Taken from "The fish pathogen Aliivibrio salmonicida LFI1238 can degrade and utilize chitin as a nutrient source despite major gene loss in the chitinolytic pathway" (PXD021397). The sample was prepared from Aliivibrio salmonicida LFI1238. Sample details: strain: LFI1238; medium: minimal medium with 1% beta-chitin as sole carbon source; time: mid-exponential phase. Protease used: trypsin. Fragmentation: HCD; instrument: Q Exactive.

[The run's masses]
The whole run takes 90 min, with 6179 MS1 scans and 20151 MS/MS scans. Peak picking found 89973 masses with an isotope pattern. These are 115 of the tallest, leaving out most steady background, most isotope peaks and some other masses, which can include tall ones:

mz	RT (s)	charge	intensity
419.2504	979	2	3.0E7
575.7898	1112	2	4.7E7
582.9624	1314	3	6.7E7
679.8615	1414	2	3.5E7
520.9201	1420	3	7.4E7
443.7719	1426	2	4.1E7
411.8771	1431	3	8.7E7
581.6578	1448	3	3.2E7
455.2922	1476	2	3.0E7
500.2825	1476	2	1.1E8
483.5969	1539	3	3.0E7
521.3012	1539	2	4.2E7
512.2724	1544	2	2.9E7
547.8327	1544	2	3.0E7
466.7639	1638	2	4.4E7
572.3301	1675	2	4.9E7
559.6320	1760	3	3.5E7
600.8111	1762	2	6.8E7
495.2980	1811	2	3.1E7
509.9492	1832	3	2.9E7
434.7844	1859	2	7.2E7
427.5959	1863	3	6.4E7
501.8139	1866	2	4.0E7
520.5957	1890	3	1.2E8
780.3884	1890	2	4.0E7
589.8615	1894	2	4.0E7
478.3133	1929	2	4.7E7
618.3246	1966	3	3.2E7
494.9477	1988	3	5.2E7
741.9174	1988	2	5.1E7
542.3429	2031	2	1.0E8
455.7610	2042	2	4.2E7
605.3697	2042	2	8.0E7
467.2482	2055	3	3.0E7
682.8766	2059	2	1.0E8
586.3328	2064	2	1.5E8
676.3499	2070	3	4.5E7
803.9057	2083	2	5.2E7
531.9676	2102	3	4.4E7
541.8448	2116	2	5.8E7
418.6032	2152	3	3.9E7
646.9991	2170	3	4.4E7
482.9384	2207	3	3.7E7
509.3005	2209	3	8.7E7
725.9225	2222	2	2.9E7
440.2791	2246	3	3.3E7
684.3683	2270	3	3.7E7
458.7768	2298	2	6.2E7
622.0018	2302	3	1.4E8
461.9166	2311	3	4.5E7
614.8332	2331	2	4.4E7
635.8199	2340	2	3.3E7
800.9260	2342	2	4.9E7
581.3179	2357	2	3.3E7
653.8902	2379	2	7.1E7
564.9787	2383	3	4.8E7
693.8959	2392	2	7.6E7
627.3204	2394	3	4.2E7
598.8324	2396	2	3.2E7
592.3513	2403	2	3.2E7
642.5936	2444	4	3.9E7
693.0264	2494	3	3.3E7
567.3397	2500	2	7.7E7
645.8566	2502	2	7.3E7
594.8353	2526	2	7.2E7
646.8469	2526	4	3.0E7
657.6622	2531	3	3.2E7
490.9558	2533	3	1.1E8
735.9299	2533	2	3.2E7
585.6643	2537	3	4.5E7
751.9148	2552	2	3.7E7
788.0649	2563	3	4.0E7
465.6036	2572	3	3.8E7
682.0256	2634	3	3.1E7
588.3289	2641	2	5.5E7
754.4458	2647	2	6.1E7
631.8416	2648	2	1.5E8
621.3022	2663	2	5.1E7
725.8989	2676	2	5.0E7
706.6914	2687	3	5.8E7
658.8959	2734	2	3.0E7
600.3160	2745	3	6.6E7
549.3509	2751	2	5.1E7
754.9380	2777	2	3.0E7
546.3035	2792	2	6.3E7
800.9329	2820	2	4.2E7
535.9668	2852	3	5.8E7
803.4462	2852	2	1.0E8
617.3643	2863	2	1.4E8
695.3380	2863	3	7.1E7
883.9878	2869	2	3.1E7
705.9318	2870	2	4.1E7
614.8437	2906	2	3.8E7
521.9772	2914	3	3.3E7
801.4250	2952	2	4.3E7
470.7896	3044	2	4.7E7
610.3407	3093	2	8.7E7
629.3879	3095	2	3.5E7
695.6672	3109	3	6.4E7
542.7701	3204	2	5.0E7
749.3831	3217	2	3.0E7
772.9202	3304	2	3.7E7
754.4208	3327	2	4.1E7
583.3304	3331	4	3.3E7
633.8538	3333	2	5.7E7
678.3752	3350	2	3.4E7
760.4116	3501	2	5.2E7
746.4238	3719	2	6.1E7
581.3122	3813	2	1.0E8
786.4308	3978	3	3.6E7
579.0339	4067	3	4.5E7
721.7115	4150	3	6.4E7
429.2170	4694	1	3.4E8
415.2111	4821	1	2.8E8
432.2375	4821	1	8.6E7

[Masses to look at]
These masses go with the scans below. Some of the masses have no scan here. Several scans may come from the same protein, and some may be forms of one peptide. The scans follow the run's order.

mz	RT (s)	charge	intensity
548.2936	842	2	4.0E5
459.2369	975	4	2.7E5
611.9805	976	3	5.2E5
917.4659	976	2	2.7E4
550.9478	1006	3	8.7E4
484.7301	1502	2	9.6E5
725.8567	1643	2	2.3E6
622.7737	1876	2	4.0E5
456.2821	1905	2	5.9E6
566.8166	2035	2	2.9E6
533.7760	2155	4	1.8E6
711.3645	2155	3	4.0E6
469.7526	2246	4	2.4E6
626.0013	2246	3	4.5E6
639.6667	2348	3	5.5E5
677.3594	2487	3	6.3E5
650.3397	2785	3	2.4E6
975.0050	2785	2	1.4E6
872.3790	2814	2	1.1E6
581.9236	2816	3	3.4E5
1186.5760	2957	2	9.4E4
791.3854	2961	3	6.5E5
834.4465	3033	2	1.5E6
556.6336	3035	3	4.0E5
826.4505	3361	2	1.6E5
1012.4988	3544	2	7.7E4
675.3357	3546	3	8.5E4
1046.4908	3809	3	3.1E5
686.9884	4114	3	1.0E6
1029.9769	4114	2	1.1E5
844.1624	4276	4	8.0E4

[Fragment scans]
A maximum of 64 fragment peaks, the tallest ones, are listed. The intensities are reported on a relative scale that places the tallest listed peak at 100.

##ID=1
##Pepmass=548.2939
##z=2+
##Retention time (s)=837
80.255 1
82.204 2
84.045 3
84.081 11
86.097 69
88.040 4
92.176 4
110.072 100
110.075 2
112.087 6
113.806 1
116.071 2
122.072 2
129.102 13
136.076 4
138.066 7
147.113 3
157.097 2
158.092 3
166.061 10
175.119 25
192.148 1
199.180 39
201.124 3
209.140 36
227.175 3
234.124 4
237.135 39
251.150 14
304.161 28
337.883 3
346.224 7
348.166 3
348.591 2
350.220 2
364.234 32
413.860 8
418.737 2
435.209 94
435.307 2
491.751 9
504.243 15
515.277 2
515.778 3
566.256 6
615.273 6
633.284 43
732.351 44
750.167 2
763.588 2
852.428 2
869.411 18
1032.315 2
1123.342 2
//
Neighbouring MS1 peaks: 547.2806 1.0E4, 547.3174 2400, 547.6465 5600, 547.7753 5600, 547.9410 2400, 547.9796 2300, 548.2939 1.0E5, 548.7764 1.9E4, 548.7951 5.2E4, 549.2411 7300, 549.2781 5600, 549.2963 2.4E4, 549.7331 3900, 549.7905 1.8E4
Annotated peaks:
| m/z | ion |
|---|---|
| 175.119 | y1 +R |
| 304.161 | y2 +E |
| 504.243 | y4 +AE |
| 633.284 | y5 +E |
| 732.351 | y6 +V |
| 869.411 | y7 +H |
| 435.209 | y7²⁺ |
| 491.751 | y8²⁺ +I |
| 227.175 | b2 +II |
| 364.234 | b3 +H |
| 158.092 | y1-NH3 |
| 615.273 | y5-H2O |
| 346.224 | b3-H2O |
| 199.180 | a2 |
| 209.140 | internal HV-CO |
| 237.135 | internal HV |
| 251.150 | internal IH |
| 350.220 | internal IHV |
| 84.045 | E-H2O immonium |
| 86.097 | L/I immonium |
| 110.072 | H immonium |
| 112.087 | R-NH3 immonium |
Sequence: IIHVEAEER, firm

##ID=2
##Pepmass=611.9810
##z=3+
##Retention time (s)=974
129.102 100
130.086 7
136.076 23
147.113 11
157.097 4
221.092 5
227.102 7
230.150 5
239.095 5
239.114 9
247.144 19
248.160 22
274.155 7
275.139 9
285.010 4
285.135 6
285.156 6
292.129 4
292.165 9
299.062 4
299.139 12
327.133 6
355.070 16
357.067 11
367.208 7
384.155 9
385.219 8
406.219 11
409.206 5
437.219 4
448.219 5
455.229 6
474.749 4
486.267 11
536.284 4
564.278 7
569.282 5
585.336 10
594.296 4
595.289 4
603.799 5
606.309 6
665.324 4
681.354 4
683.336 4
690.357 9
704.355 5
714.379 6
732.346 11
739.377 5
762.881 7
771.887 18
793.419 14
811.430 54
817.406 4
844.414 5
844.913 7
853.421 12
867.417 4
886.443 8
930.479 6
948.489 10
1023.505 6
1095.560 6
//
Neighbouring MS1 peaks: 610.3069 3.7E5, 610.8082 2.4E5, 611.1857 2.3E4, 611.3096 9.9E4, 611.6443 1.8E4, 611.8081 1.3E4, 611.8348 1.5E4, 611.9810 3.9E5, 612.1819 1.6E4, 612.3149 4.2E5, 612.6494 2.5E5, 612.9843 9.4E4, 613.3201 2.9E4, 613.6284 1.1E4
Annotated peaks:
| m/z | ion |
|---|---|
| 147.113 | y1 +K |
| 248.160 | y2 +T |
| 385.219 | y3 +H |
| 486.267 | y4 +T |
| 585.336 | y5 +V |
| 714.379 | y6 +E |
| 811.430 | y7 +P |
| 406.219 | y7²⁺ |
| 948.489 | y8 +H |
| 474.749 | y8²⁺ |
| 1095.560 | y9 +F |
| 690.357 | y12²⁺ +GVQ |
| 771.887 | y13²⁺ +Y |
| 853.421 | y14²⁺ +Y |
| 569.282 | y14³⁺ |
| 292.165 | b2 +KY |
| 455.229 | b3 +Y |
| 739.377 | b6 +GVQ |
| 886.443 | b7 +F |
| 1023.505 | b8 +H |
| 844.414 | b14²⁺ |
| 129.102 | y1-H2O |
| 130.086 | y1-NH3 |
| 230.150 | y2-H2O |
| 367.208 | y3-H2O |
| 793.419 | y7-H2O |
| 930.479 | y8-H2O |
| 603.799 | y10-NH3²⁺ |
| 681.354 | y12-H2O²⁺ |
| 762.881 | y13-H2O²⁺ |
| 844.913 | y14-NH3²⁺ |
| 274.155 | b2-H2O |
| 275.139 | b2-NH3 |
| 437.219 | b3-H2O |
| 594.296 | b5-NH3 |
| 606.309 | precursor-NH3³⁺ |
| 157.097 | internal GV |
| 221.092 | internal YG |
| 227.102 | internal PE |
| 239.114 | internal TH |
| 285.135 | internal FH |
| 285.156 | internal GVQ |
| 299.139 | internal YY-CO |
| 327.133 | internal YY |
| 384.155 | internal YYG |
| 448.219 | internal YGVQ |
| 564.278 | internal PEVTH |
| 665.324 | internal PEVTHT |
| 136.076 | Y immonium |
Sequence: KYYGVQFHPEVTHTK, firm

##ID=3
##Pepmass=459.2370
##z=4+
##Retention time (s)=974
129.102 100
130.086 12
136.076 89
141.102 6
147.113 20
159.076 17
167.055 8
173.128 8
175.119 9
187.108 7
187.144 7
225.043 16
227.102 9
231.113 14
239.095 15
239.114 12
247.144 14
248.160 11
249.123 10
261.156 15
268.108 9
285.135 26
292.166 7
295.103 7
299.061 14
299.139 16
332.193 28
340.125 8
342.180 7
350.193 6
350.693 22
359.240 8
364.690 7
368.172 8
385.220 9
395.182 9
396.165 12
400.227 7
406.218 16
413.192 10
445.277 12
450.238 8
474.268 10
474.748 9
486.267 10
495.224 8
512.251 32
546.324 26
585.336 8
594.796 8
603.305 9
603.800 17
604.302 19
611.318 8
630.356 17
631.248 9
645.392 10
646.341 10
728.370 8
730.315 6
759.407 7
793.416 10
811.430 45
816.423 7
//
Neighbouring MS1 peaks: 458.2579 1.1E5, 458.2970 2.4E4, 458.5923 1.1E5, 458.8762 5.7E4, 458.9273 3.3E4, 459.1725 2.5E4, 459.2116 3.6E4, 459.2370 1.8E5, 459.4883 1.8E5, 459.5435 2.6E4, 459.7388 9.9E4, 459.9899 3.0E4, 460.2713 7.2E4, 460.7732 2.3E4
Same neutral mass as scan 2, at another charge and at about the same time. Shared peaks include scan 2's y1, y2, y3, y4, y5, y7, y7²⁺ and y8²⁺.
Annotated peaks:
| m/z | ion |
|---|---|
| 147.113 | y1 +K |
| 248.160 | y2 +T |
| 385.220 | y3 +H |
| 486.267 | y4 +T |
| 585.336 | y5 +V |
| 811.430 | y7 +PE |
| 406.218 | y7²⁺ |
| 474.748 | y8²⁺ +H |
| 292.166 | b2 +KY |
| 512.251 | b4 +YG |
| 611.318 | b5 +V |
| 129.102 | y1-H2O |
| 130.086 | y1-NH3 |
| 793.416 | y7-H2O |
| 603.305 | y10-H2O²⁺ |
| 603.800 | y10-NH3²⁺ |
| 495.224 | b4-NH3 |
| 413.192 | internal QFH |
| 136.076 | Y immonium |
| 604.302 | y10-NH3²⁺ isotope |
Sequence: KYYGVQFHPEVTHTK, firm
Probably mixed in: HKVEAYVTIAGGK (3+, m/z 458.26): y3 261.156, y4 332.193, y5 445.277, y6 546.324, y7 645.392, b6 728.370

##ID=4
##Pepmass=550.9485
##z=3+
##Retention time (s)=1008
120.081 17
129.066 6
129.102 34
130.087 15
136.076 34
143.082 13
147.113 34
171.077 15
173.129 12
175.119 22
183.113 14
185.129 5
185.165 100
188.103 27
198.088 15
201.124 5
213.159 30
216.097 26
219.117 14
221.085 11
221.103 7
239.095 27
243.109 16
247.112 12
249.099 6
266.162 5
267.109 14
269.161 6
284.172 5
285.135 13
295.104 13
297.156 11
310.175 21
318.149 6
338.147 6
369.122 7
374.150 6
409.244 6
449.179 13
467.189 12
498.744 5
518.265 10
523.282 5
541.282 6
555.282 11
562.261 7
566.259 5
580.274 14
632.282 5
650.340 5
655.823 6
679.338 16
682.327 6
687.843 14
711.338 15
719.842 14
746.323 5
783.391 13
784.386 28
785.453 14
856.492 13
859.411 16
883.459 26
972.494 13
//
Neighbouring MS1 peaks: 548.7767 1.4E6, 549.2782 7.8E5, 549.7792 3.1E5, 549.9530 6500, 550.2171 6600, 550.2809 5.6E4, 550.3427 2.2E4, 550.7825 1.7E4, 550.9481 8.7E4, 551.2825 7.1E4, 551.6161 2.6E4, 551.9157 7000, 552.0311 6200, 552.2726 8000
Annotated peaks:
| m/z | ion |
|---|---|
| 147.113 | y1 +K |
| 284.172 | y2 +H |
| 632.282 | y5 +SNM(ox) |
| 746.323 | y6 +N |
| 859.411 | y7 +L |
| 972.494 | y8 +L |
| 555.282 | y9²⁺ +H |
| 719.842 | y12²⁺ +EAE |
| 213.159 | b2 +LV |
| 679.338 | b6 |
| 129.102 | y1-H2O |
| 130.087 | y1-NH3 |
| 266.162 | y2-H2O |
| 682.327 | y6-CH4SO |
| 523.282 | y9-CH4SO²⁺ |
| 687.843 | y12-CH4SO²⁺ |
| 711.338 | y12-NH3²⁺ |
| 185.165 | a2 |
| 338.147 | internal AEH |
| 467.189 | internal EAEH |
Sequence: LVEAEHLLNSNM(ox)HK, firm

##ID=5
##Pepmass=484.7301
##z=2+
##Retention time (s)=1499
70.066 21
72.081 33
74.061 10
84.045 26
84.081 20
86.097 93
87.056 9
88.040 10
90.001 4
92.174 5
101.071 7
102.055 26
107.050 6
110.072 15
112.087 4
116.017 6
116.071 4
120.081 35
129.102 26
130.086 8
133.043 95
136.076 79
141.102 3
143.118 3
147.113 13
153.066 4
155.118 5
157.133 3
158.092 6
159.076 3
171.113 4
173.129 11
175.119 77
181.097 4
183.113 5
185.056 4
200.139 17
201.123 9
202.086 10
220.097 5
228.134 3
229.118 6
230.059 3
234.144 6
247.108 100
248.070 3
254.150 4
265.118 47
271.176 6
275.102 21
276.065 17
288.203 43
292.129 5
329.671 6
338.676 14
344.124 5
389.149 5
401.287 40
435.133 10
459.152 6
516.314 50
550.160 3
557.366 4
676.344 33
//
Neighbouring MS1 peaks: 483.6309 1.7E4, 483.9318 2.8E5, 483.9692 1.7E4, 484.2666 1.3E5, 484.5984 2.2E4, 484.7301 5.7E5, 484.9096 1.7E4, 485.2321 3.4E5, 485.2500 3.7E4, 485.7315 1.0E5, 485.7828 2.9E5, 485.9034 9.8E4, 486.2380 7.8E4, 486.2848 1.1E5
Annotated peaks:
| m/z | ion |
|---|---|
| 175.119 | y1 +R |
| 288.203 | y2 +L |
| 401.287 | y3 +L |
| 516.314 | y4 +D |
| 676.344 | y5 +C(cam) |
| 338.676 | y5²⁺ |
| 158.092 | y1-NH3 |
| 271.176 | y2-NH3 |
| 329.671 | y5-H2O²⁺ |
| 275.102 | b2-H2O |
| 435.133 | b3-H2O |
| 550.160 | b4-H2O |
| 102.055 | a1 |
| 265.118 | a2 |
| 201.123 | internal DL-CO |
| 229.118 | internal DL |
| 248.070 | internal C(cam)D-CO |
| 276.065 | internal C(cam)D |
| 389.149 | internal C(cam)DL |
| 84.045 | E-H2O immonium |
| 86.097 | L/I immonium |
| 88.040 | D immonium |
| 112.087 | R-NH3 immonium |
| 133.043 | C(cam) immonium |
| 136.076 | Y immonium |
Sequence: EYC(cam)DLLR, firm

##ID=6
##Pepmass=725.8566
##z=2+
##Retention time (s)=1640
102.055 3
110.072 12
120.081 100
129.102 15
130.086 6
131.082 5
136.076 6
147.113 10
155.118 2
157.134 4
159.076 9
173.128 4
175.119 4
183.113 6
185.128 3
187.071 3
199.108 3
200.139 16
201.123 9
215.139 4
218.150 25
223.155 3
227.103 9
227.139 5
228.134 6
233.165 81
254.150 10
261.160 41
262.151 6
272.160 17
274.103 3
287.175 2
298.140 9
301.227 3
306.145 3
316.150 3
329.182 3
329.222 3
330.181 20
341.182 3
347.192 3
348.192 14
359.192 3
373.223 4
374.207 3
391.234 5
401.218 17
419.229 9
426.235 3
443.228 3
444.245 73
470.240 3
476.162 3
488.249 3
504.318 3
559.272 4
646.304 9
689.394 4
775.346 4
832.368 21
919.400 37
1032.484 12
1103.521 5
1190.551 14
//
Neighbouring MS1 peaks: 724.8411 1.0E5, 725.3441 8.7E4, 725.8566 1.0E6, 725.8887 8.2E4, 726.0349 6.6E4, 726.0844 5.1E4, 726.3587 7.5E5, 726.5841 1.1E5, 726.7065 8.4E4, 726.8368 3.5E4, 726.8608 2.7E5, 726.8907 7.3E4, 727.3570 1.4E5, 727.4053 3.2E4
Annotated peaks:
| m/z | ion |
|---|---|
| 147.113 | y1 +K |
| 218.150 | y2 +A |
| 347.192 | y3 +E |
| 444.245 | y4 +P |
| 559.272 | y5 +D |
| 646.304 | y6 +S |
| 775.346 | y7 +E |
| 832.368 | y8 +G |
| 919.400 | y9 +S |
| 1032.484 | y10 +L |
| 1103.521 | y11 +A |
| 1190.551 | y12 +S |
| 261.160 | b2 +FL |
| 348.192 | b3 +S |
| 419.229 | b4 +A |
| 129.102 | y1-H2O |
| 130.086 | y1-NH3 |
| 200.139 | y2-H2O |
| 201.123 | y2-NH3 |
| 329.182 | y3-H2O |
| 426.235 | y4-H2O |
| 330.181 | b3-H2O |
| 401.218 | b4-H2O |
| 233.165 | a2 |
| 391.234 | a4 |
| 131.082 | internal SA-CO |
| 157.134 | internal AL-CO |
| 159.076 | internal SA |
| 185.128 | internal AL |
| 187.071 | internal GE |
| 199.108 | internal PE-CO |
| 227.103 | internal PE |
| 254.150 | internal LSA-H2O |
| 272.160 | internal LSA |
| 274.103 | internal SGE |
| 298.140 | internal PEA |
| 359.192 | internal SALS |
| 102.055 | E immonium |
| 120.081 | F immonium |
Sequence: FLSALSGESDPEAK, firm

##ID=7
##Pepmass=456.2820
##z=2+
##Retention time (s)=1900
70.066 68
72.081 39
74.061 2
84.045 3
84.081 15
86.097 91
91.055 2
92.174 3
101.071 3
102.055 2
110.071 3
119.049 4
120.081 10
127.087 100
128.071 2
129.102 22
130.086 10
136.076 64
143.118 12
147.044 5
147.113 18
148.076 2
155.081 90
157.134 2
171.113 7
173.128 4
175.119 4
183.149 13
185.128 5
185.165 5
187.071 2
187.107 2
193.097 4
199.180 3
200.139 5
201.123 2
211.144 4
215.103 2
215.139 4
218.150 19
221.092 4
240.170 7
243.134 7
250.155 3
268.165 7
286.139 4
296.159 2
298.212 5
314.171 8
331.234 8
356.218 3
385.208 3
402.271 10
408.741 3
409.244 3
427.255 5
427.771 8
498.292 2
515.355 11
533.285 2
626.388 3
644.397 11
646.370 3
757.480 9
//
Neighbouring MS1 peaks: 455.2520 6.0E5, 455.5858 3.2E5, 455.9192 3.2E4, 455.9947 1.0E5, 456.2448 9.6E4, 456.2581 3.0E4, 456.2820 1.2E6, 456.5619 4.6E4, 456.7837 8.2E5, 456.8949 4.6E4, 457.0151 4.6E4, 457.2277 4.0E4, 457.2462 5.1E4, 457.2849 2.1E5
Annotated peaks:
| m/z | ion |
|---|---|
| 147.113 | y1 +K |
| 218.150 | y2 +A |
| 331.234 | y3 +L |
| 402.271 | y4 +A |
| 515.355 | y5 +L |
| 644.397 | y6 +E |
| 757.480 | y7 +L |
| 427.771 | y8²⁺ +P |
| 155.081 | b2 +GP |
| 268.165 | b3 +L |
| 129.102 | y1-H2O |
| 130.086 | y1-NH3 |
| 200.139 | y2-H2O |
| 201.123 | y2-NH3 |
| 626.388 | y6-H2O |
| 250.155 | b3-H2O |
| 127.087 | a2 |
| 240.170 | a3 |
| 157.134 | internal LA-CO |
| 183.149 | internal PL-CO |
| 185.128 | internal LA |
| 211.144 | internal PL |
| 215.139 | internal LE-CO |
| 243.134 | internal LE |
| 296.159 | internal ELA-H2O |
| 298.212 | internal LAL |
| 314.171 | internal ELA |
| 356.218 | internal LEL |
| 427.255 | internal LELA |
| 70.066 | P immonium |
| 84.045 | E-H2O immonium |
| 84.081 | K-NH3 immonium |
| 86.097 | L/I immonium |
| 102.055 | E immonium |
Sequence: GPLELALAK, firm

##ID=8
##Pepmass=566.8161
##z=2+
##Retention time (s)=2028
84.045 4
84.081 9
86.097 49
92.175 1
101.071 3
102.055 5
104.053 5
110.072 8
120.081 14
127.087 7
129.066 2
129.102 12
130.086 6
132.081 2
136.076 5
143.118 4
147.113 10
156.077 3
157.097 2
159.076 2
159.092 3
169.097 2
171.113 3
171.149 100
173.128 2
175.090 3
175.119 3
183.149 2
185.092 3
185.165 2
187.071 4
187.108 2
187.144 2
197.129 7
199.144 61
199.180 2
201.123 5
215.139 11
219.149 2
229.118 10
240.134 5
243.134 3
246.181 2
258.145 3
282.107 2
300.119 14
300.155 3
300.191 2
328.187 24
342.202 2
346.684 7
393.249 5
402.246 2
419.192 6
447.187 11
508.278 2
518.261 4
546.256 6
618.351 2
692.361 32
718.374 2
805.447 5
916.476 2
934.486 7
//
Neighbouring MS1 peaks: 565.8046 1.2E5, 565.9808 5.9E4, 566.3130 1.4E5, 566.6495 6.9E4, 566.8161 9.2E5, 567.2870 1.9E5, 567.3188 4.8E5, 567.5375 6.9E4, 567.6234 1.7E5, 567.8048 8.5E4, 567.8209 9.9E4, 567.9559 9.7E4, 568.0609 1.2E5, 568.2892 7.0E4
Annotated peaks:
| m/z | ion |
|---|---|
| 147.113 | y1 +K |
| 246.181 | y2 +V |
| 393.249 | y3 +F |
| 508.278 | y4 +D |
| 692.361 | y6 +PS |
| 346.684 | y6²⁺ |
| 805.447 | y7 +I |
| 934.486 | y8 +E |
| 199.144 | b2 +VV |
| 328.187 | b3 +E |
| 129.102 | y1-H2O |
| 130.086 | y1-NH3 |
| 916.476 | y8-H2O |
| 171.149 | a2 |
| 300.191 | a3 |
| 157.097 | internal PS-CO |
| 185.092 | internal PS |
| 201.123 | internal VE-CO |
| 215.139 | internal EI-CO |
| 229.118 | internal VE |
| 243.134 | internal EI |
| 282.107 | internal PSD-H2O |
| 300.119 | internal PSD |
| 342.202 | internal VEI |
| 447.187 | internal PSDF |
| 546.256 | internal PSDFV |
| 84.045 | E-H2O immonium |
| 84.081 | K-NH3 immonium |
| 86.097 | L/I immonium |
| 102.055 | E immonium |
| 120.081 | F immonium |
Sequence: VVEIPSDFVK, firm

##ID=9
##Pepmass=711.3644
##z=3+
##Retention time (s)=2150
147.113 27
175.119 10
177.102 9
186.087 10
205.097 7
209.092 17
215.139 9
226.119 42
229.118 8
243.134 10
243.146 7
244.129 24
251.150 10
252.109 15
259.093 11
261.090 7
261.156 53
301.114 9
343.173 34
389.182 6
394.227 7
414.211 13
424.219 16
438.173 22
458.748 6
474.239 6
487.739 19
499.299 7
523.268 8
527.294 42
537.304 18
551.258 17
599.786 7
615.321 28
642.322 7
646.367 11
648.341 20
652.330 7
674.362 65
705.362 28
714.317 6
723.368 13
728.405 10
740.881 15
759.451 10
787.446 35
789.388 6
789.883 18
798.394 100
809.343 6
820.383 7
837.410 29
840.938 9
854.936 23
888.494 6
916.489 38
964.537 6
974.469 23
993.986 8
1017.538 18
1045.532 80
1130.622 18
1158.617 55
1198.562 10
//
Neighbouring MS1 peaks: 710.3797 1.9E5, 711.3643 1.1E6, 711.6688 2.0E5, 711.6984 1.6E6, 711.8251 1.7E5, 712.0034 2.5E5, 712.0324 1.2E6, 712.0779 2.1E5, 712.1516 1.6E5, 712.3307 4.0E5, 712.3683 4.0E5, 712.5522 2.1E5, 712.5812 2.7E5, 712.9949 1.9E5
Annotated peaks:
| m/z | ion |
|---|---|
| 147.113 | y1 +K |
| 261.156 | y2 +N |
| 424.219 | y3 +Y |
| 537.304 | y4 +L |
| 652.330 | y5 +D |
| 723.368 | y6 +A |
| 837.410 | y7 +N |
| 974.469 | y8 +H |
| 487.739 | y8²⁺ |
| 343.173 | b3 +RAD |
| 414.211 | b4 +A |
| 527.294 | b5 +I |
| 674.362 | b6 +F |
| 787.446 | b7 +I |
| 394.227 | b7²⁺ |
| 916.489 | b8 +E |
| 458.748 | b8²⁺ |
| 1045.532 | b9 +E |
| 523.268 | b9²⁺ |
| 1158.617 | b10 +L |
| 648.341 | b11²⁺ +H |
| 705.362 | b12²⁺ +N |
| 740.881 | b13²⁺ +A |
| 798.394 | b14²⁺ +D |
| 854.936 | b15²⁺ +L |
| 243.146 | y2-H2O |
| 244.129 | y2-NH3 |
| 820.383 | y7-NH3 |
| 789.388 | b14-H2O²⁺ |
| 789.883 | b14-NH3²⁺ |
| 499.299 | a5 |
| 646.367 | a6 |
| 759.451 | a7 |
| 888.494 | a8 |
| 1017.538 | a9 |
| 1130.622 | a10 |
| 186.087 | internal NA |
| 215.139 | internal IE-CO |
| 229.118 | internal DL |
| 243.134 | internal IE |
| 251.150 | internal LH |
| 252.109 | internal HN |
| 259.093 | internal EE |
| 301.114 | internal NAD |
| 438.173 | internal HNAD |
Sequence: RADAIFIEELHNADLYNK, firm

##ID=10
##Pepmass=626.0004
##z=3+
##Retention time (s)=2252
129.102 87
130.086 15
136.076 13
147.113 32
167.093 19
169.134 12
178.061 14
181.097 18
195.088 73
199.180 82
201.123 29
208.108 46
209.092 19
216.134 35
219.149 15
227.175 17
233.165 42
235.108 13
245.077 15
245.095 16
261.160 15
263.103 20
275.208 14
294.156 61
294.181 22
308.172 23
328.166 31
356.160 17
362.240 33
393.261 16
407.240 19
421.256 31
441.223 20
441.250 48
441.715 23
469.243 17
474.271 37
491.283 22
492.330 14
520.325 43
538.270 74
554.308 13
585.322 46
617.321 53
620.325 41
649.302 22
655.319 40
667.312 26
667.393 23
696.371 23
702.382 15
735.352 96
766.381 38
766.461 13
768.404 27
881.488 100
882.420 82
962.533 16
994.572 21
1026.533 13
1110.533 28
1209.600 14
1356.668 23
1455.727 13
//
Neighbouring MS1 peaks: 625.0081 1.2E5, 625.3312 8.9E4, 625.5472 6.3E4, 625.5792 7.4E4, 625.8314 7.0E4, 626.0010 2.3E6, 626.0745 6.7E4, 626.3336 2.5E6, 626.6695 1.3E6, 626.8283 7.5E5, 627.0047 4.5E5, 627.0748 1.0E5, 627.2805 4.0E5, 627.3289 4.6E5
Annotated peaks:
| m/z | ion |
|---|---|
| 147.113 | y1 +K |
| 275.208 | y2 +K |
| 362.240 | y3 +S |
| 491.283 | y4 +E |
| 620.325 | y5 +E |
| 735.352 | y6 +D |
| 882.420 | y7 +F |
| 441.715 | y7²⁺ |
| 1110.533 | y9 +DI |
| 1209.600 | y10 +V |
| 1356.668 | y11 +F |
| 1455.727 | y12 +V |
| 227.175 | b2 +II |
| 421.256 | b4 +GH |
| 520.325 | b5 +V |
| 667.393 | b6 +F |
| 766.461 | b7 +V |
| 881.488 | b8 +D |
| 441.250 | b8²⁺ |
| 994.572 | b9 +I |
| 129.102 | y1-H2O |
| 130.086 | y1-NH3 |
| 199.180 | a2 |
| 393.261 | a4 |
| 492.330 | a5 |
| 167.093 | internal GH-CO |
| 195.088 | internal GH |
| 216.134 | internal SK |
| 233.165 | internal IF-CO |
| 235.108 | internal FD-CO |
| 245.077 | internal DE |
| 261.160 | internal IF |
| 263.103 | internal FD |
| 294.156 | internal GHV |
| 308.172 | internal IGH |
| 407.240 | internal IGHV |
| 441.223 | internal GHVF |
Sequence: IIGHVFVDIFDEESKK, firm
Probably mixed in: QPFLVEPM(ox)FK (2+, m/z 626.33): y2 294.181, y4 538.270, y5 667.312, y6 766.381, y8 1026.533

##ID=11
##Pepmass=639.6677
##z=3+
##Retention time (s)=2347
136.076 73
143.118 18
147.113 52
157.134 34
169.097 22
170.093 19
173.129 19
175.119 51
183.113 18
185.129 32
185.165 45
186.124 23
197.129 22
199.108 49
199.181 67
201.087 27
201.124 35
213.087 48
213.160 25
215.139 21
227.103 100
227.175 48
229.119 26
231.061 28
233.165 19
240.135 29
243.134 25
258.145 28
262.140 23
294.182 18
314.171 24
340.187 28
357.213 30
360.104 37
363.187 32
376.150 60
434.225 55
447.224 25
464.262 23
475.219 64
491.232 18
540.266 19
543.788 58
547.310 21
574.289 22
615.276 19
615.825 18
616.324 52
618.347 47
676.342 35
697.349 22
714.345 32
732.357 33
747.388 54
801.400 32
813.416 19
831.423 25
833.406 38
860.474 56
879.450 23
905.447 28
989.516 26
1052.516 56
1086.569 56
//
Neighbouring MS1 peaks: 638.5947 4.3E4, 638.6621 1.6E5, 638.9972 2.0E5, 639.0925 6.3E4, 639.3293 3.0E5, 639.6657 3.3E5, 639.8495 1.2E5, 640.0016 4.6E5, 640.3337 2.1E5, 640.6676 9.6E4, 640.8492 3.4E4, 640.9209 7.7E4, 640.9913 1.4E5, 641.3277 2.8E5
Annotated peaks:
| m/z | ion |
|---|---|
| 147.113 | y1 +K |
| 262.140 | y2 +D |
| 363.187 | y3 +T |
| 434.225 | y4 +A |
| 547.310 | y5 +I |
| 618.347 | y6 +A |
| 747.388 | y7 +E |
| 860.474 | y8 +I |
| 989.516 | y9 +E |
| 1086.569 | y10 +P |
| 543.788 | y10²⁺ |
| 258.145 | b2 +EK |
| 732.357 | b6 |
| 831.423 | b7 +V |
| 240.135 | b2-H2O |
| 169.097 | b3-H2O²⁺ |
| 227.103 | b4-NH3²⁺ |
| 615.276 | b5-H2O |
| 714.345 | b6-H2O |
| 813.416 | b7-H2O |
| 314.171 | internal IEA |
| 340.187 | internal PEI |
| 357.213 | internal AIAT |
| 376.150 | internal PDY |
| 475.219 | internal PDYV |
| 540.266 | internal PEIEA |
| 574.289 | internal PDYVV |
| 136.076 | Y immonium |
Sequence: EKPDYVVPEIEAIATDK, firm
Probably mixed in: IIFAGTPDFAAR (2+, m/z 639.85): y1 175.119, b2 227.175, y4 464.262, y6 676.342, y9 905.447, y10 1052.516

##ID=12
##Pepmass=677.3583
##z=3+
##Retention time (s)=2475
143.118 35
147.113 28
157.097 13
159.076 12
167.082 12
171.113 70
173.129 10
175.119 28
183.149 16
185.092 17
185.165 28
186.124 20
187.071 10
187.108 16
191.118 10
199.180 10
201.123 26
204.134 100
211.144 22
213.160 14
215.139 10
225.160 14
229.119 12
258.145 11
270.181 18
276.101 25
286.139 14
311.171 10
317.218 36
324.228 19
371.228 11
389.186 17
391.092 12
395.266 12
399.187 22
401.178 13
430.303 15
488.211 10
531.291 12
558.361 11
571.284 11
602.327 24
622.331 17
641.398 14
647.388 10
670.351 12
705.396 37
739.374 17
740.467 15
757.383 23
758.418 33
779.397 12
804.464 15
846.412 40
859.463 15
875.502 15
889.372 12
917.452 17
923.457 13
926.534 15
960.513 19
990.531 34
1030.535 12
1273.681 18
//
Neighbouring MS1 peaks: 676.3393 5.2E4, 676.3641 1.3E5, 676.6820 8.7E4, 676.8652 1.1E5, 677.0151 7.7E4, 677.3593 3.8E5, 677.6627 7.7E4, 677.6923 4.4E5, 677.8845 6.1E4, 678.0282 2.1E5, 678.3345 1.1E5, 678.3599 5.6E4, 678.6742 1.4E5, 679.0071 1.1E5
Annotated peaks:
| m/z | ion |
|---|---|
| 147.113 | y1 +K |
| 204.134 | y2 +G |
| 317.218 | y3 +I |
| 430.303 | y4 +L |
| 558.361 | y5 +Q |
| 705.396 | y6 +M(ox) |
| 804.464 | y7 +V |
| 875.502 | y8 +A |
| 990.531 | y9 +D |
| 1273.681 | y12 +PSV |
| 171.113 | b2 +VA |
| 270.181 | b3 +V |
| 371.228 | b4 +T |
| 670.351 | b8 |
| 757.383 | b9 +S |
| 186.124 | y2-H2O |
| 187.108 | y2-NH3 |
| 641.398 | y6-CH4SO |
| 740.467 | y7-CH4SO |
| 926.534 | y9-CH4SO |
| 739.374 | b9-H2O |
| 923.457 | b11-H2O |
| 143.118 | a2 |
| 157.097 | internal SP-CO |
| 159.076 | internal TG |
| 167.082 | internal SP-H2O |
| 173.129 | internal VT-CO |
| 185.092 | internal SP |
| 187.071 | internal DA |
| 201.123 | internal VT |
| 258.145 | internal VTG |
| 276.101 | internal M(ox)Q |
| 286.139 | internal VDA |
| 389.186 | internal M(ox)QL |
| 399.187 | internal PSVD |
Sequence: VAVTGGGQSPSVDAVM(ox)QLIGK, firm
Probably mixed in: LPLLAPMSEVAGR (2+, m/z 677.38): y1 175.119, b2 211.144, b3 324.228, y5 531.291, y8 846.412, y9 917.452, y10 1030.535

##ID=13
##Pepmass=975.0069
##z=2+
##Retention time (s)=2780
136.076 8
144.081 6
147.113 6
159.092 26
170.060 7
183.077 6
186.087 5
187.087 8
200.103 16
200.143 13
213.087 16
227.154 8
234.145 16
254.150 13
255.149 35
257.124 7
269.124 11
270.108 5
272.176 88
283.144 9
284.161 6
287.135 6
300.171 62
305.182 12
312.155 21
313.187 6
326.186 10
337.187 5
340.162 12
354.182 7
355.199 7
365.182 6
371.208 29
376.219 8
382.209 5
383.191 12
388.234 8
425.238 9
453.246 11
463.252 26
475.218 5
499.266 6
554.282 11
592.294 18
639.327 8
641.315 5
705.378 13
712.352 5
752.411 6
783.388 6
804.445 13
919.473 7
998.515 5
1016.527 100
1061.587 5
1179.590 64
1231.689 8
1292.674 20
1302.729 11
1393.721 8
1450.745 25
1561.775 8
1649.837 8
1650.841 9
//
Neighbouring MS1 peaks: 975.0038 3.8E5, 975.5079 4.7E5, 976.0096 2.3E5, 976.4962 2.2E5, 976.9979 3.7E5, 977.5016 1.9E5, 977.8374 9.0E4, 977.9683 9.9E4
Annotated peaks:
| m/z | ion |
|---|---|
| 147.113 | y1 +K |
| 234.145 | y2 +S |
| 305.182 | y3 +A |
| 376.219 | y4 +A |
| 463.252 | y5 +S |
| 592.294 | y6 +E |
| 705.378 | y7 +I |
| 804.445 | y8 +V |
| 919.473 | y9 +D |
| 1016.527 | y10 +P |
| 1179.590 | y11 +Y |
| 1292.674 | y12 +I |
| 1393.721 | y13 +T |
| 1450.745 | y14 +G |
| 1649.837 | y16 +AQ |
| 300.171 | b2 +WL |
| 371.208 | b3 +A |
| 499.266 | b4 +Q |
| 998.515 | y10-H2O |
| 1561.775 | y15-NH3 |
| 639.327 | b6-H2O |
| 752.411 | b7-H2O |
| 272.176 | a2 |
| 186.087 | internal QG |
| 200.103 | internal AQ |
| 213.087 | internal PD |
| 257.124 | internal AQG |
| 269.124 | internal QGT-H2O |
| 287.135 | internal QGT |
| 312.155 | internal PDV |
| 313.187 | internal LAQ |
| 425.238 | internal PDVI |
| 475.218 | internal YPDV |
| 554.282 | internal PDVIE |
| 641.315 | internal PDVIES |
| 136.076 | Y immonium |
| 159.092 | W immonium |
| 1650.841 | y16 isotope |
Sequence: WLAQGTIYPDVIESAASK, firm

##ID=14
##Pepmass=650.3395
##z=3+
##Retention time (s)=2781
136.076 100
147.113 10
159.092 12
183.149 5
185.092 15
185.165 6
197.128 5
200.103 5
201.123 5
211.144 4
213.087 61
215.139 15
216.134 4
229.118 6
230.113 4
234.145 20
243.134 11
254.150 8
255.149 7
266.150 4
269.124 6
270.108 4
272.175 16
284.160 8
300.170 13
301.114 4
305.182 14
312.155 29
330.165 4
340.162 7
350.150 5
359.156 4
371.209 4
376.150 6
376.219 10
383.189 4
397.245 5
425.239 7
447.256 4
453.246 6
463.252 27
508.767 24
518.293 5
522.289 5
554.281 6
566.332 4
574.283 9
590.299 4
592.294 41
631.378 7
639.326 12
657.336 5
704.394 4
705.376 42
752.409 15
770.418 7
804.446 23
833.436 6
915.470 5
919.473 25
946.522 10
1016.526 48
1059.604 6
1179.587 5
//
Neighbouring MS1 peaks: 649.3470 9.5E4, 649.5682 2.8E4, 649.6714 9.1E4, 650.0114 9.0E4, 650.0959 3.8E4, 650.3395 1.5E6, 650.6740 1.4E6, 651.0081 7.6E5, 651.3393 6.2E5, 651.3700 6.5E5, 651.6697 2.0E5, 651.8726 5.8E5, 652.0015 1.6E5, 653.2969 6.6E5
Same neutral mass as scan 13, at another charge and at about the same time. The peaks in common include that scan's y4, y5, y6, y7, y8, y9, y10 and y11.
Annotated peaks:
| m/z | ion |
|---|---|
| 147.113 | y1 +K |
| 234.145 | y2 +S |
| 305.182 | y3 +A |
| 376.219 | y4 +A |
| 463.252 | y5 +S |
| 592.294 | y6 +E |
| 705.376 | y7 +I |
| 804.446 | y8 +V |
| 919.473 | y9 +D |
| 1016.526 | y10 +P |
| 508.767 | y10²⁺ |
| 1179.587 | y11 +Y |
| 590.299 | y11²⁺ |
| 300.170 | b2 +WL |
| 371.209 | b3 +A |
| 657.336 | b6 +QGT |
| 770.418 | b7 +I |
| 216.134 | y2-H2O |
| 574.283 | y6-H2O |
| 639.326 | b6-H2O |
| 752.409 | b7-H2O |
| 915.470 | b8-H2O |
| 272.175 | a2 |
| 185.092 | internal PD-CO |
| 197.128 | internal TI-H2O |
| 200.103 | internal AQ |
| 213.087 | internal PD |
| 215.139 | internal TI |
| 230.113 | internal SAA |
| 243.134 | internal IE |
| 312.155 | internal PDV |
| 330.165 | internal IES |
| 359.156 | internal ESAA |
| 376.150 | internal YPD |
| 425.239 | internal PDVI |
| 554.281 | internal PDVIE |
| 136.076 | Y immonium |
| 159.092 | W immonium |
Sequence: WLAQGTIYPDVIESAASK, firm

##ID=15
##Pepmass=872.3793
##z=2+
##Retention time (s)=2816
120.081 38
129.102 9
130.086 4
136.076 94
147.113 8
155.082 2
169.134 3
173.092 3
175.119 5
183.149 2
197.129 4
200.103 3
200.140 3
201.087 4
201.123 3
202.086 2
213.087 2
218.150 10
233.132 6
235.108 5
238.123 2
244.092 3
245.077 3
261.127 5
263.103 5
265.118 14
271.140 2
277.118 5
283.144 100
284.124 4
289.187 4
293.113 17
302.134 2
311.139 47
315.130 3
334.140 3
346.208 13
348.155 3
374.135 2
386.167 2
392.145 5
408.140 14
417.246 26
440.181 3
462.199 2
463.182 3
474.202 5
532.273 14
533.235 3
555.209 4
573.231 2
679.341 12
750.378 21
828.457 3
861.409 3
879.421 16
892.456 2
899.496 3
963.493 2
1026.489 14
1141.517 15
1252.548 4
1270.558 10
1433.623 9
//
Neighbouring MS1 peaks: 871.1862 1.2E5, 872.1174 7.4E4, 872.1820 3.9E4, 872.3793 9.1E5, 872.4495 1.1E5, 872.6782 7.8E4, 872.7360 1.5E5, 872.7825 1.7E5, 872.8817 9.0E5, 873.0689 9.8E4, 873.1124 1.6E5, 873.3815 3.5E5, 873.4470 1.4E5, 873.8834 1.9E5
Annotated peaks:
| m/z | ion |
|---|---|
| 147.113 | y1 +K |
| 218.150 | y2 +A |
| 289.187 | y3 +A |
| 346.208 | y4 +G |
| 417.246 | y5 +A |
| 532.273 | y6 +D |
| 679.341 | y7 +F |
| 750.378 | y8 +A |
| 879.421 | y9 +E |
| 1026.489 | y10 +F |
| 1141.517 | y11 +D |
| 1270.558 | y12 +E |
| 1433.623 | y13 +Y |
| 311.139 | b2 +YF |
| 474.202 | b3 +Y |
| 129.102 | y1-H2O |
| 130.086 | y1-NH3 |
| 200.140 | y2-H2O |
| 201.123 | y2-NH3 |
| 861.409 | y9-H2O |
| 1252.548 | y12-H2O |
| 283.144 | a2 |
| 173.092 | internal EA-CO |
| 200.103 | internal AGA |
| 201.087 | internal EA |
| 235.108 | internal DF-CO |
| 244.092 | internal DAG |
| 245.077 | internal ED |
| 263.103 | internal DF |
| 265.118 | internal YE-CO |
| 271.140 | internal AGAA |
| 277.118 | internal FE |
| 293.113 | internal YE |
| 315.130 | internal DAGA |
| 334.140 | internal AFD |
| 348.155 | internal FEA |
| 374.135 | internal EDF-H2O |
| 392.145 | internal EDF |
| 408.140 | internal YED |
| 440.181 | internal FYE |
| 463.182 | internal DFEA |
| 555.209 | internal FYED |
| 120.081 | F immonium |
| 136.076 | Y immonium |
Sequence: YFYEDFEAFDAGAAK, firm

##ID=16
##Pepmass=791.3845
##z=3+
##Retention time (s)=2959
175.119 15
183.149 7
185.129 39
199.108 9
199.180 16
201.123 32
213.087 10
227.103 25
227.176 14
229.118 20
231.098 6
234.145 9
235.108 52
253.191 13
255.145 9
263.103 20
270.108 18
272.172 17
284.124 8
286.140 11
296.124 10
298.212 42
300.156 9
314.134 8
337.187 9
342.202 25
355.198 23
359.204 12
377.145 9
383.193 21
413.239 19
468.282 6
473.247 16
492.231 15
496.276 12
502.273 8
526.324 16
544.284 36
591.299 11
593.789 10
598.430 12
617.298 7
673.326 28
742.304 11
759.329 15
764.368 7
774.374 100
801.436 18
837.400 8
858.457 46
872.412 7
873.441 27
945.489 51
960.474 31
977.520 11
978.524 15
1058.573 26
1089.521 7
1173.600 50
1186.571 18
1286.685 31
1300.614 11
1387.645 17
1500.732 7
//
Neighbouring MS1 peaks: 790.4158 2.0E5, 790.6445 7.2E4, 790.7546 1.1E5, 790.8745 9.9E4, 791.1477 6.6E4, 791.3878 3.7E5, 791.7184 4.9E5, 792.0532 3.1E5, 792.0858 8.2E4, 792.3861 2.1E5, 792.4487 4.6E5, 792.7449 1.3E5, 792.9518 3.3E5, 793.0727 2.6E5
Annotated peaks:
| m/z | ion |
|---|---|
| 175.119 | y1 +R |
| 272.172 | y2 +P |
| 359.204 | y3 +S |
| 473.247 | y4 +N |
| 544.284 | y5 +A |
| 673.326 | y6 +E |
| 774.374 | y7 +T |
| 873.441 | y8 +V |
| 960.474 | y9 +S |
| 1089.521 | y10 +E |
| 593.789 | y11²⁺ +P |
| 1300.614 | y13 +GG |
| 1387.645 | y14 +S |
| 1500.732 | y15 +L |
| 263.103 | b2 +DF |
| 377.145 | b3 +N |
| 759.329 | b7 |
| 872.412 | b8 +I |
| 1186.571 | b12 |
| 255.145 | y2-NH3 |
| 742.304 | b7-NH3 |
| 235.108 | a2 |
| 270.108 | internal PDG |
| 284.124 | internal GPE |
| 286.140 | internal DGI |
| 296.124 | internal PES-H2O |
| 314.134 | internal PES |
| 383.193 | internal PDGI |
| 496.276 | internal PDGII |
Sequence: DFNPDGIILSGGPESVTEANSPR, firm

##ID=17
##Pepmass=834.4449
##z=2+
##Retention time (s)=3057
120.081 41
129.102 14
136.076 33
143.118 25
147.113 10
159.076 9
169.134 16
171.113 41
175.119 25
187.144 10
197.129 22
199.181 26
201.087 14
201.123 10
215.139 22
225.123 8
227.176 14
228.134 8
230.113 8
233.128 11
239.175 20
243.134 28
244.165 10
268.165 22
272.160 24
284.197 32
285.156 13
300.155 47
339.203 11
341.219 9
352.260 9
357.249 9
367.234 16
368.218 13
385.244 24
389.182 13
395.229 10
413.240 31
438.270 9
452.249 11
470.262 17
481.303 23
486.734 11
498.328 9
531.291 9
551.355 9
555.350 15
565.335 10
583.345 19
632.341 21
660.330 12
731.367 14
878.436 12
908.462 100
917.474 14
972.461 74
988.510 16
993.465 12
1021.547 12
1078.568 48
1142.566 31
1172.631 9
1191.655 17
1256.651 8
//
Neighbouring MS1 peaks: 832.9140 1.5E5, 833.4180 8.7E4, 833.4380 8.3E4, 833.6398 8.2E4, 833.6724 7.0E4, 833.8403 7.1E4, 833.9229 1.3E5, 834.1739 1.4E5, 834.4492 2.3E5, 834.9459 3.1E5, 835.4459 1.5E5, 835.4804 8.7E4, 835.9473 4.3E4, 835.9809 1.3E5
Annotated peaks:
| m/z | ion |
|---|---|
| 175.119 | y1 +R |
| 972.461 | y7 |
| 486.734 | y7²⁺ |
| 1142.566 | y9 +GL |
| 171.113 | b2 +IG |
| 284.197 | b3 +L |
| 413.240 | b4 +E |
| 583.345 | b6 +LG |
| 908.462 | y7-CH4SO |
| 1021.547 | y8-CH4SO |
| 1078.568 | y9-CH4SO |
| 1191.655 | y10-CH4SO |
| 395.229 | b4-H2O |
| 565.335 | b6-H2O |
| 143.118 | a2 |
| 385.244 | a4 |
| 555.350 | a6 |
| 268.165 | internal GLP |
| 300.155 | internal GLE |
| 136.076 | Y immonium |
Sequence: IGLELGLPYNM(ox)LYR, firm

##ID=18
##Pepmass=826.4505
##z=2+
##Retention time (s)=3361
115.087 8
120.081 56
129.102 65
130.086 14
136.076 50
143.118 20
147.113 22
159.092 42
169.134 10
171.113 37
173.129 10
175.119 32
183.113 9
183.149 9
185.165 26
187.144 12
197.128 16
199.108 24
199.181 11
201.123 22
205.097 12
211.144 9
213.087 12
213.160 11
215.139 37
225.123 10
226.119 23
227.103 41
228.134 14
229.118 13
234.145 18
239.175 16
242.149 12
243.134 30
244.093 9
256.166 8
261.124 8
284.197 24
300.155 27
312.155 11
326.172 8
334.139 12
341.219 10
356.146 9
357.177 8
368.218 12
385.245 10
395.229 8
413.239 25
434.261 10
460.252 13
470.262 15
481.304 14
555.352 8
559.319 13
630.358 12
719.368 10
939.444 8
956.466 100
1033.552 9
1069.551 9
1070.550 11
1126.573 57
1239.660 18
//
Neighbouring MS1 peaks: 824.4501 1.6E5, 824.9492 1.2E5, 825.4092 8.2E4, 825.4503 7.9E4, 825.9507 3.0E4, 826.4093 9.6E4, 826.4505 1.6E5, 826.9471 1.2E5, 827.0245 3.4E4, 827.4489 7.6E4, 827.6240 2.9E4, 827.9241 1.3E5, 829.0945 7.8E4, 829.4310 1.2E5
Against scan 17, the neutral mass is about 15.99 Da lighter. The peaks in common include scan 17's b2, b3, b4 and y1. Shifted by that mass: scan 17's y7 to 956.466, y9 to 1126.573.
Annotated peaks:
| m/z | ion |
|---|---|
| 175.119 | y1 +R |
| 956.466 | y7 |
| 1069.551 | y8 +L |
| 1126.573 | y9 +G |
| 1239.660 | y10 +L |
| 171.113 | b2 +IG |
| 284.197 | b3 +L |
| 413.239 | b4 +E |
| 939.444 | y7-NH3 |
| 395.229 | b4-H2O |
| 143.118 | a2 |
| 385.245 | a4 |
| 300.155 | internal GLE |
| 136.076 | Y immonium |
| 1070.550 | y8 isotope |
Sequence: IGLELGLPYNMLYR, firm

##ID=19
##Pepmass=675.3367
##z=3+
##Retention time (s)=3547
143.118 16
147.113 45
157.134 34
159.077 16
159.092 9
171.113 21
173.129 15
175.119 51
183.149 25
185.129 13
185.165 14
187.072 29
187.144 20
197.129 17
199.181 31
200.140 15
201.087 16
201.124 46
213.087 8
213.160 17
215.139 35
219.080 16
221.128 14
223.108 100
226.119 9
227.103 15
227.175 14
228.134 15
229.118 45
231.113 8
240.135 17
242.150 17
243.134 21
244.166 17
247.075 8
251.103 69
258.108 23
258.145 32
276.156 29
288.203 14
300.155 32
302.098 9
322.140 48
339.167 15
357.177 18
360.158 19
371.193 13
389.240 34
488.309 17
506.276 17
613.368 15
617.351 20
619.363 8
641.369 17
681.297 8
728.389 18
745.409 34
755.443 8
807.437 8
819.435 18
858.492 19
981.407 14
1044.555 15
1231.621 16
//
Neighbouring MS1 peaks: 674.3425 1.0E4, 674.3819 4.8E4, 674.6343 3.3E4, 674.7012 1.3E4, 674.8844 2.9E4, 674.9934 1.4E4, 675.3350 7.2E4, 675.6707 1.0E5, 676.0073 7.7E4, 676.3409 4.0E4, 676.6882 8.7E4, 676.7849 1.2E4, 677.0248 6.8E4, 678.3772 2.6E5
Annotated peaks:
| m/z | ion |
|---|---|
| 147.113 | y1 +K |
| 276.156 | y2 +E |
| 389.240 | y3 +I |
| 488.309 | y4 +V |
| 617.351 | y5 +E |
| 745.409 | y6 +Q |
| 858.492 | y7 +L |
| 1044.555 | y9 +DA |
| 251.103 | b2 +SY |
| 322.140 | b3 +A |
| 681.297 | b6 +IDM |
| 258.145 | y2-H2O |
| 728.389 | y6-NH3 |
| 223.108 | a2 |
| 258.108 | internal ADA |
| 300.155 | internal AID |
| 302.098 | internal DAD |
| 339.167 | internal QEV-H2O |
| 357.177 | internal QEV |
| 360.158 | internal IDM |
| 371.193 | internal LQE |
Sequence: SYAIDMLDADALQEVIEK, firm

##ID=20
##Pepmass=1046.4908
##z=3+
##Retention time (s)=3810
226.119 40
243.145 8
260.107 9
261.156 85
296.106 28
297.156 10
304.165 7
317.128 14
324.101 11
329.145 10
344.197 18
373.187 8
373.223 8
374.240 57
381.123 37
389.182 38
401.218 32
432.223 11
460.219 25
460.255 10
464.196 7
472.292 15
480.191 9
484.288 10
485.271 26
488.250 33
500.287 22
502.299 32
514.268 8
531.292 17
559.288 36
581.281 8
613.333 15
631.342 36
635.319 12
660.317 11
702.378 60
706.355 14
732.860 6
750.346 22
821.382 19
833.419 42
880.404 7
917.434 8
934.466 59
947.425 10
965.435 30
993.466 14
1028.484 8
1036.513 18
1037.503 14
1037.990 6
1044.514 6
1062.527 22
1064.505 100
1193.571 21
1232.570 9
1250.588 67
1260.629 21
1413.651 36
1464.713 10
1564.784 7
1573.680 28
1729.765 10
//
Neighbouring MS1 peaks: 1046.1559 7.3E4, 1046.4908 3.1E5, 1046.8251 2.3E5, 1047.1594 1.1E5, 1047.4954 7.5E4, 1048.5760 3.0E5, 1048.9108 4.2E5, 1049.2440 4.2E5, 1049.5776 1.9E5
Annotated peaks:
| m/z | ion |
|---|---|
| 261.156 | y3 +GGK |
| 374.240 | y4 +L |
| 502.299 | y5 +Q |
| 631.342 | y6 +E |
| 702.378 | y7 +A |
| 833.419 | y8 +M |
| 934.466 | y9 +T |
| 1062.527 | y10 +Q |
| 1193.571 | y11 +M |
| 1250.588 | y12 +G |
| 1413.651 | y13 +Y |
| 1573.680 | y14 +C(cam) |
| 1729.765 | y16 +GV |
| 297.156 | b3 +APQ |
| 460.219 | b4 +Y |
| 559.288 | b5 +V |
| 706.355 | b6 +F |
| 821.382 | b7 +D |
| 965.435 | b9 +SG |
| 1064.505 | b10 +V |
| 1260.629 | b12 +PV |
| 1464.713 | b14 +FG |
| 243.145 | y3-H2O |
| 485.271 | y5-NH3 |
| 613.333 | y6-H2O |
| 917.434 | y9-NH3 |
| 1044.514 | y10-H2O |
| 1232.570 | y12-H2O |
| 947.425 | b9-H2O |
| 432.223 | a4 |
| 531.292 | a5 |
| 1036.513 | a10 |
| 226.119 | internal PQ |
| 260.107 | internal VC(cam) |
| 296.106 | internal C(cam)Y-CO |
| 304.165 | internal VFG |
| 317.128 | internal GVC(cam) |
| 324.101 | internal C(cam)Y |
| 329.145 | internal AEQ |
| 344.197 | internal PVF |
| 381.123 | internal C(cam)YG |
| 389.182 | internal PQY |
| 401.218 | internal PVFG |
| 464.196 | internal FGVC(cam) |
| 480.191 | internal GVC(cam)Y |
| 488.250 | internal PQYV |
| 500.287 | internal PVFGV |
| 635.319 | internal PQYVF |
| 660.317 | internal PVFGVC(cam) |
| 750.346 | internal PQYVFD |
Sequence: APQYVFDSGVPVFGVC(cam)YGMQTMAEQLGGK selected as M+1, firm

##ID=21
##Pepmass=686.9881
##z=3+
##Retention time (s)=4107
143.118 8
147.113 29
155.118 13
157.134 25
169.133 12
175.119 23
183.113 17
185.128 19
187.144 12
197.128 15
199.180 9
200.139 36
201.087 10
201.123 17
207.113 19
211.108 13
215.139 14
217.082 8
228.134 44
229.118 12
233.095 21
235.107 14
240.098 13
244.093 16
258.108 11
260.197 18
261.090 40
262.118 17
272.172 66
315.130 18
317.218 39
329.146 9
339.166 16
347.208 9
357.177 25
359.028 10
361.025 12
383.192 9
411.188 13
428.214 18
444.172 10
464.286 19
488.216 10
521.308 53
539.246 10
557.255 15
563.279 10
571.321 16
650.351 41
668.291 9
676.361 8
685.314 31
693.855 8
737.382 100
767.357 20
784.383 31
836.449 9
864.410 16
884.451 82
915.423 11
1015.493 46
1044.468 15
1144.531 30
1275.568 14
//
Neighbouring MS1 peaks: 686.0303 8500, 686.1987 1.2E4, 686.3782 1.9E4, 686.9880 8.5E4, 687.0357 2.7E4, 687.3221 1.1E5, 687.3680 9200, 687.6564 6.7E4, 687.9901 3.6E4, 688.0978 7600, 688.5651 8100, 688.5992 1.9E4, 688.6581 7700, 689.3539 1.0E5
Annotated peaks:
| m/z | ion |
|---|---|
| 147.113 | y1 +K |
| 260.197 | y2 +L |
| 317.218 | y3 +G |
| 464.286 | y4 +F |
| 521.308 | y5 +G |
| 650.351 | y6 +E |
| 737.382 | y7 +S |
| 884.451 | y8 +F |
| 1015.493 | y9 +M |
| 1144.531 | y10 +E |
| 1275.568 | y11 +M |
| 228.134 | b2 +LN |
| 357.177 | b3 +E |
| 428.214 | b4 +A |
| 557.255 | b5 +E |
| 685.314 | b6 +Q |
| 784.383 | b7 +V |
| 915.423 | b8 +M |
| 1044.468 | b9 +E |
| 211.108 | b2-NH3 |
| 339.166 | b3-H2O |
| 411.188 | b4-NH3 |
| 539.246 | b5-H2O |
| 668.291 | b6-NH3 |
| 767.357 | b7-NH3 |
| 200.139 | a2 |
| 201.087 | internal EA |
| 207.113 | internal FS-CO |
| 217.082 | internal SE |
| 233.095 | internal ME-CO |
| 235.107 | internal FS |
| 240.098 | internal EQ-H2O |
| 244.093 | internal NE |
| 258.108 | internal EQ |
| 261.090 | internal ME |
| 262.118 | internal GFG |
| 315.130 | internal NEA |
| 329.146 | internal AEQ |
| 444.172 | internal NEAE |
| 488.216 | internal EQVM |
Sequence: LNEAEQVMEMFSEGFGLK, firm

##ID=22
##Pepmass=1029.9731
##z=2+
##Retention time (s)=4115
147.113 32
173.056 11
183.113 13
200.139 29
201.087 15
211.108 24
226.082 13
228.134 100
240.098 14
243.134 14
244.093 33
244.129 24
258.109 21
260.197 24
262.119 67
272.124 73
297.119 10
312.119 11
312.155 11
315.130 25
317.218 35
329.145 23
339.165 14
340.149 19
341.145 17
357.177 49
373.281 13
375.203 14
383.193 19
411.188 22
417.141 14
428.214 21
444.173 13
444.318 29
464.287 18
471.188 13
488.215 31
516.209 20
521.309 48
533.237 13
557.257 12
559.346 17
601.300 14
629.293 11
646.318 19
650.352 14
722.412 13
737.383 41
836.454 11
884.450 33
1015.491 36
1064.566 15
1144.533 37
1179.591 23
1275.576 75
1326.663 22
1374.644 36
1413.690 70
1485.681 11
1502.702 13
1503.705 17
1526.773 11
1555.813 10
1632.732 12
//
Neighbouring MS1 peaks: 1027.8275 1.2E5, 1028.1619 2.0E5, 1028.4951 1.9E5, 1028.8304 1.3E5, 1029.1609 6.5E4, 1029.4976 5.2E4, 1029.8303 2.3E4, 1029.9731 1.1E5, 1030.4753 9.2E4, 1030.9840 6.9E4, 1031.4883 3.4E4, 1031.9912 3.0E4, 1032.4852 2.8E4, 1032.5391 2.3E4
Same neutral mass as scan 21, in a different charge state and at about the same time. Recurring here: scan 21's y4, y5, y6, y7, y8, y9, y10 and y11.
Annotated peaks:
| m/z | ion |
|---|---|
| 147.113 | y1 +K |
| 260.197 | y2 +L |
| 317.218 | y3 +G |
| 464.287 | y4 +F |
| 521.309 | y5 +G |
| 650.352 | y6 +E |
| 737.383 | y7 +S |
| 884.450 | y8 +F |
| 1015.491 | y9 +M |
| 1144.533 | y10 +E |
| 1275.576 | y11 +M |
| 1374.644 | y12 +V |
| 1502.702 | y13 +Q |
| 228.134 | b2 +LN |
| 357.177 | b3 +E |
| 428.214 | b4 +A |
| 557.257 | b5 +E |
| 1485.681 | y13-NH3 |
| 211.108 | b2-NH3 |
| 339.165 | b3-H2O |
| 340.149 | b3-NH3 |
| 411.188 | b4-NH3 |
| 200.139 | a2 |
| 201.087 | internal EA |
| 226.082 | internal NE-H2O |
| 240.098 | internal EQ-H2O |
| 244.093 | internal NE |
| 258.109 | internal EQ |
| 262.119 | internal GFG |
| 297.119 | internal NEA-H2O |
| 315.130 | internal NEA |
| 329.145 | internal AEQ |
| 375.203 | internal GFGL |
| 444.173 | internal NEAE |
| 488.215 | internal EQVM |
| 1503.705 | y13 isotope |
Sequence: LNEAEQVMEMFSEGFGLK, good

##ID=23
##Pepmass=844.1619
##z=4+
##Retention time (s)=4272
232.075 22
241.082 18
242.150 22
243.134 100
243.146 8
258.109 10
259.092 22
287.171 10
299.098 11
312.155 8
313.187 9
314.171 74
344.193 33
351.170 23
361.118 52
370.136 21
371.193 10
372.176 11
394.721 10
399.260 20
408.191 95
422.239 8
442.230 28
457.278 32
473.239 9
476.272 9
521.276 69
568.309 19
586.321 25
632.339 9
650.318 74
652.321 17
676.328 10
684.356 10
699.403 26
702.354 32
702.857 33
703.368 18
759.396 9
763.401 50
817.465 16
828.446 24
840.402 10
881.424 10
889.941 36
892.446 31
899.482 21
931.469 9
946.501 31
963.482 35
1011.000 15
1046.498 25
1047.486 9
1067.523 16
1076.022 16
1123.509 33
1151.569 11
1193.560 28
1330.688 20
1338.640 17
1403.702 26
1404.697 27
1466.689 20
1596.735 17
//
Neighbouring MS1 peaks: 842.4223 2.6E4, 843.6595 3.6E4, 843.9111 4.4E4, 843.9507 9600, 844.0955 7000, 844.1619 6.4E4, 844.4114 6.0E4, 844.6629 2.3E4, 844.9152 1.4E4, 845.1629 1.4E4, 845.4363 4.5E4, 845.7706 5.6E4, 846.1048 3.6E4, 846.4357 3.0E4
Annotated peaks:
| m/z | ion |
|---|---|
| 351.170 | y3 +M(ox)GK |
| 408.191 | y4 +G |
| 521.276 | y5 +I |
| 650.318 | y6 +E |
| 763.401 | y7 +L |
| 892.446 | y8 +E |
| 963.482 | y9 +A |
| 1123.509 | y10 +C(cam) |
| 243.134 | b2 +IE |
| 314.171 | b3 +A |
| 684.356 | b6 +LQE |
| 840.402 | b14²⁺ |
| 889.941 | b15²⁺ +V |
| 1011.000 | b17²⁺ +IE |
| 287.171 | y3-CH4SO |
| 344.193 | y4-CH4SO |
| 457.278 | y5-CH4SO |
| 586.321 | y6-CH4SO |
| 699.403 | y7-CH4SO |
| 828.446 | y8-CH4SO |
| 899.482 | y9-CH4SO |
| 473.239 | y9-H2O²⁺ |
| 881.424 | b15-NH3²⁺ |
| 232.075 | internal C(cam)A |
| 241.082 | internal EE-H2O |
| 242.150 | internal LQ |
| 258.109 | internal QE |
| 259.092 | internal EE |
| 313.187 | internal ALQ |
| 361.118 | internal C(cam)AE |
| 371.193 | internal LQE |
| 372.176 | internal IEE |
| 442.230 | internal EALQ |
Sequence: IEALQEWTTENLHNVIEEVC(cam)AELEIGM(ox)GK selected as M+2, firm

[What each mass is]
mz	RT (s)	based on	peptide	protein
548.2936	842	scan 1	IIHVEAEER	guaA
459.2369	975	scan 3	KYYGVQFHPEVTHTK	guaA
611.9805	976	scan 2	KYYGVQFHPEVTHTK	guaA
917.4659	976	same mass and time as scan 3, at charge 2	KYYGVQFHPEVTHTK	guaA
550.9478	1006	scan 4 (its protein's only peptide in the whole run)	LVEAEHLLNSNM(ox)HK	znuC (rests on one peptide)
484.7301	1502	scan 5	EYC(cam)DLLR	guaA
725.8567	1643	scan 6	FLSALSGESDPEAK	guaA
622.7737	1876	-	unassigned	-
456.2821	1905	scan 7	GPLELALAK	gltX
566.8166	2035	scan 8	VVEIPSDFVK	guaA
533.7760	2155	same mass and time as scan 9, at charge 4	RADAIFIEELHNADLYNK	guaA
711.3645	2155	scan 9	RADAIFIEELHNADLYNK	guaA
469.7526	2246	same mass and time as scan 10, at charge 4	IIGHVFVDIFDEESKK	guaA
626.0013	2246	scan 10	IIGHVFVDIFDEESKK	guaA
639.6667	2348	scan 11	EKPDYVVPEIEAIATDK	purT
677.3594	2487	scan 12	VAVTGGGQSPSVDAVM(ox)QLIGK	gltX
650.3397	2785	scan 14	WLAQGTIYPDVIESAASK	guaA
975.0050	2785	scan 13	WLAQGTIYPDVIESAASK	guaA
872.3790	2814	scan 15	YFYEDFEAFDAGAAK	gltX
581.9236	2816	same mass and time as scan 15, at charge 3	YFYEDFEAFDAGAAK	gltX
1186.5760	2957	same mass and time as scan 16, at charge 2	DFNPDGIILSGGPESVTEANSPR	guaA
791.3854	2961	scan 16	DFNPDGIILSGGPESVTEANSPR	guaA
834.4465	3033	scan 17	IGLELGLPYNM(ox)LYR	guaA
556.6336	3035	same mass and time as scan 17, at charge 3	IGLELGLPYNM(ox)LYR	guaA
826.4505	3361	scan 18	IGLELGLPYNMLYR	guaA
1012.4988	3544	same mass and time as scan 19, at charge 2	SYAIDMLDADALQEVIEK	purT
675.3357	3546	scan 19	SYAIDMLDADALQEVIEK	purT
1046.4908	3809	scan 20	APQYVFDSGVPVFGVC(cam)YGMQTMAEQLGGK selected as M+1	guaA
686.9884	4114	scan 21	LNEAEQVMEMFSEGFGLK	guaA
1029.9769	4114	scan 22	LNEAEQVMEMFSEGFGLK	guaA
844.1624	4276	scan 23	IEALQEWTTENLHNVIEEVC(cam)AELEIGM(ox)GK selected as M+2	gltX

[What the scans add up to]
- Scans 1, 2, 3, 5, 6, 8, 9, 10, 13, 14, 16, 17, 18, 20, 21 and 22: 12 peptides of GMP synthase [glutamine-hydrolyzing] (guaA, B6EGZ6). These scans cover residues 48-99, 139-148, 166-180, 259-299, 302-317, 323-340, 379-392 and 411-435 of its 517 residues.
- Scans 7, 12, 15 and 23: 4 peptides of Glutamate--tRNA ligase (gltX, B6EJQ3). These scans cover residues 366-380, 389-426 and 433-453 of its 474 residues.
- Scans 11 and 19: 2 peptides of Formate-dependent phosphoribosylglycinamide formyltransferase (purT, B6EMI5). These scans cover residues 54-88 of its 391 residues.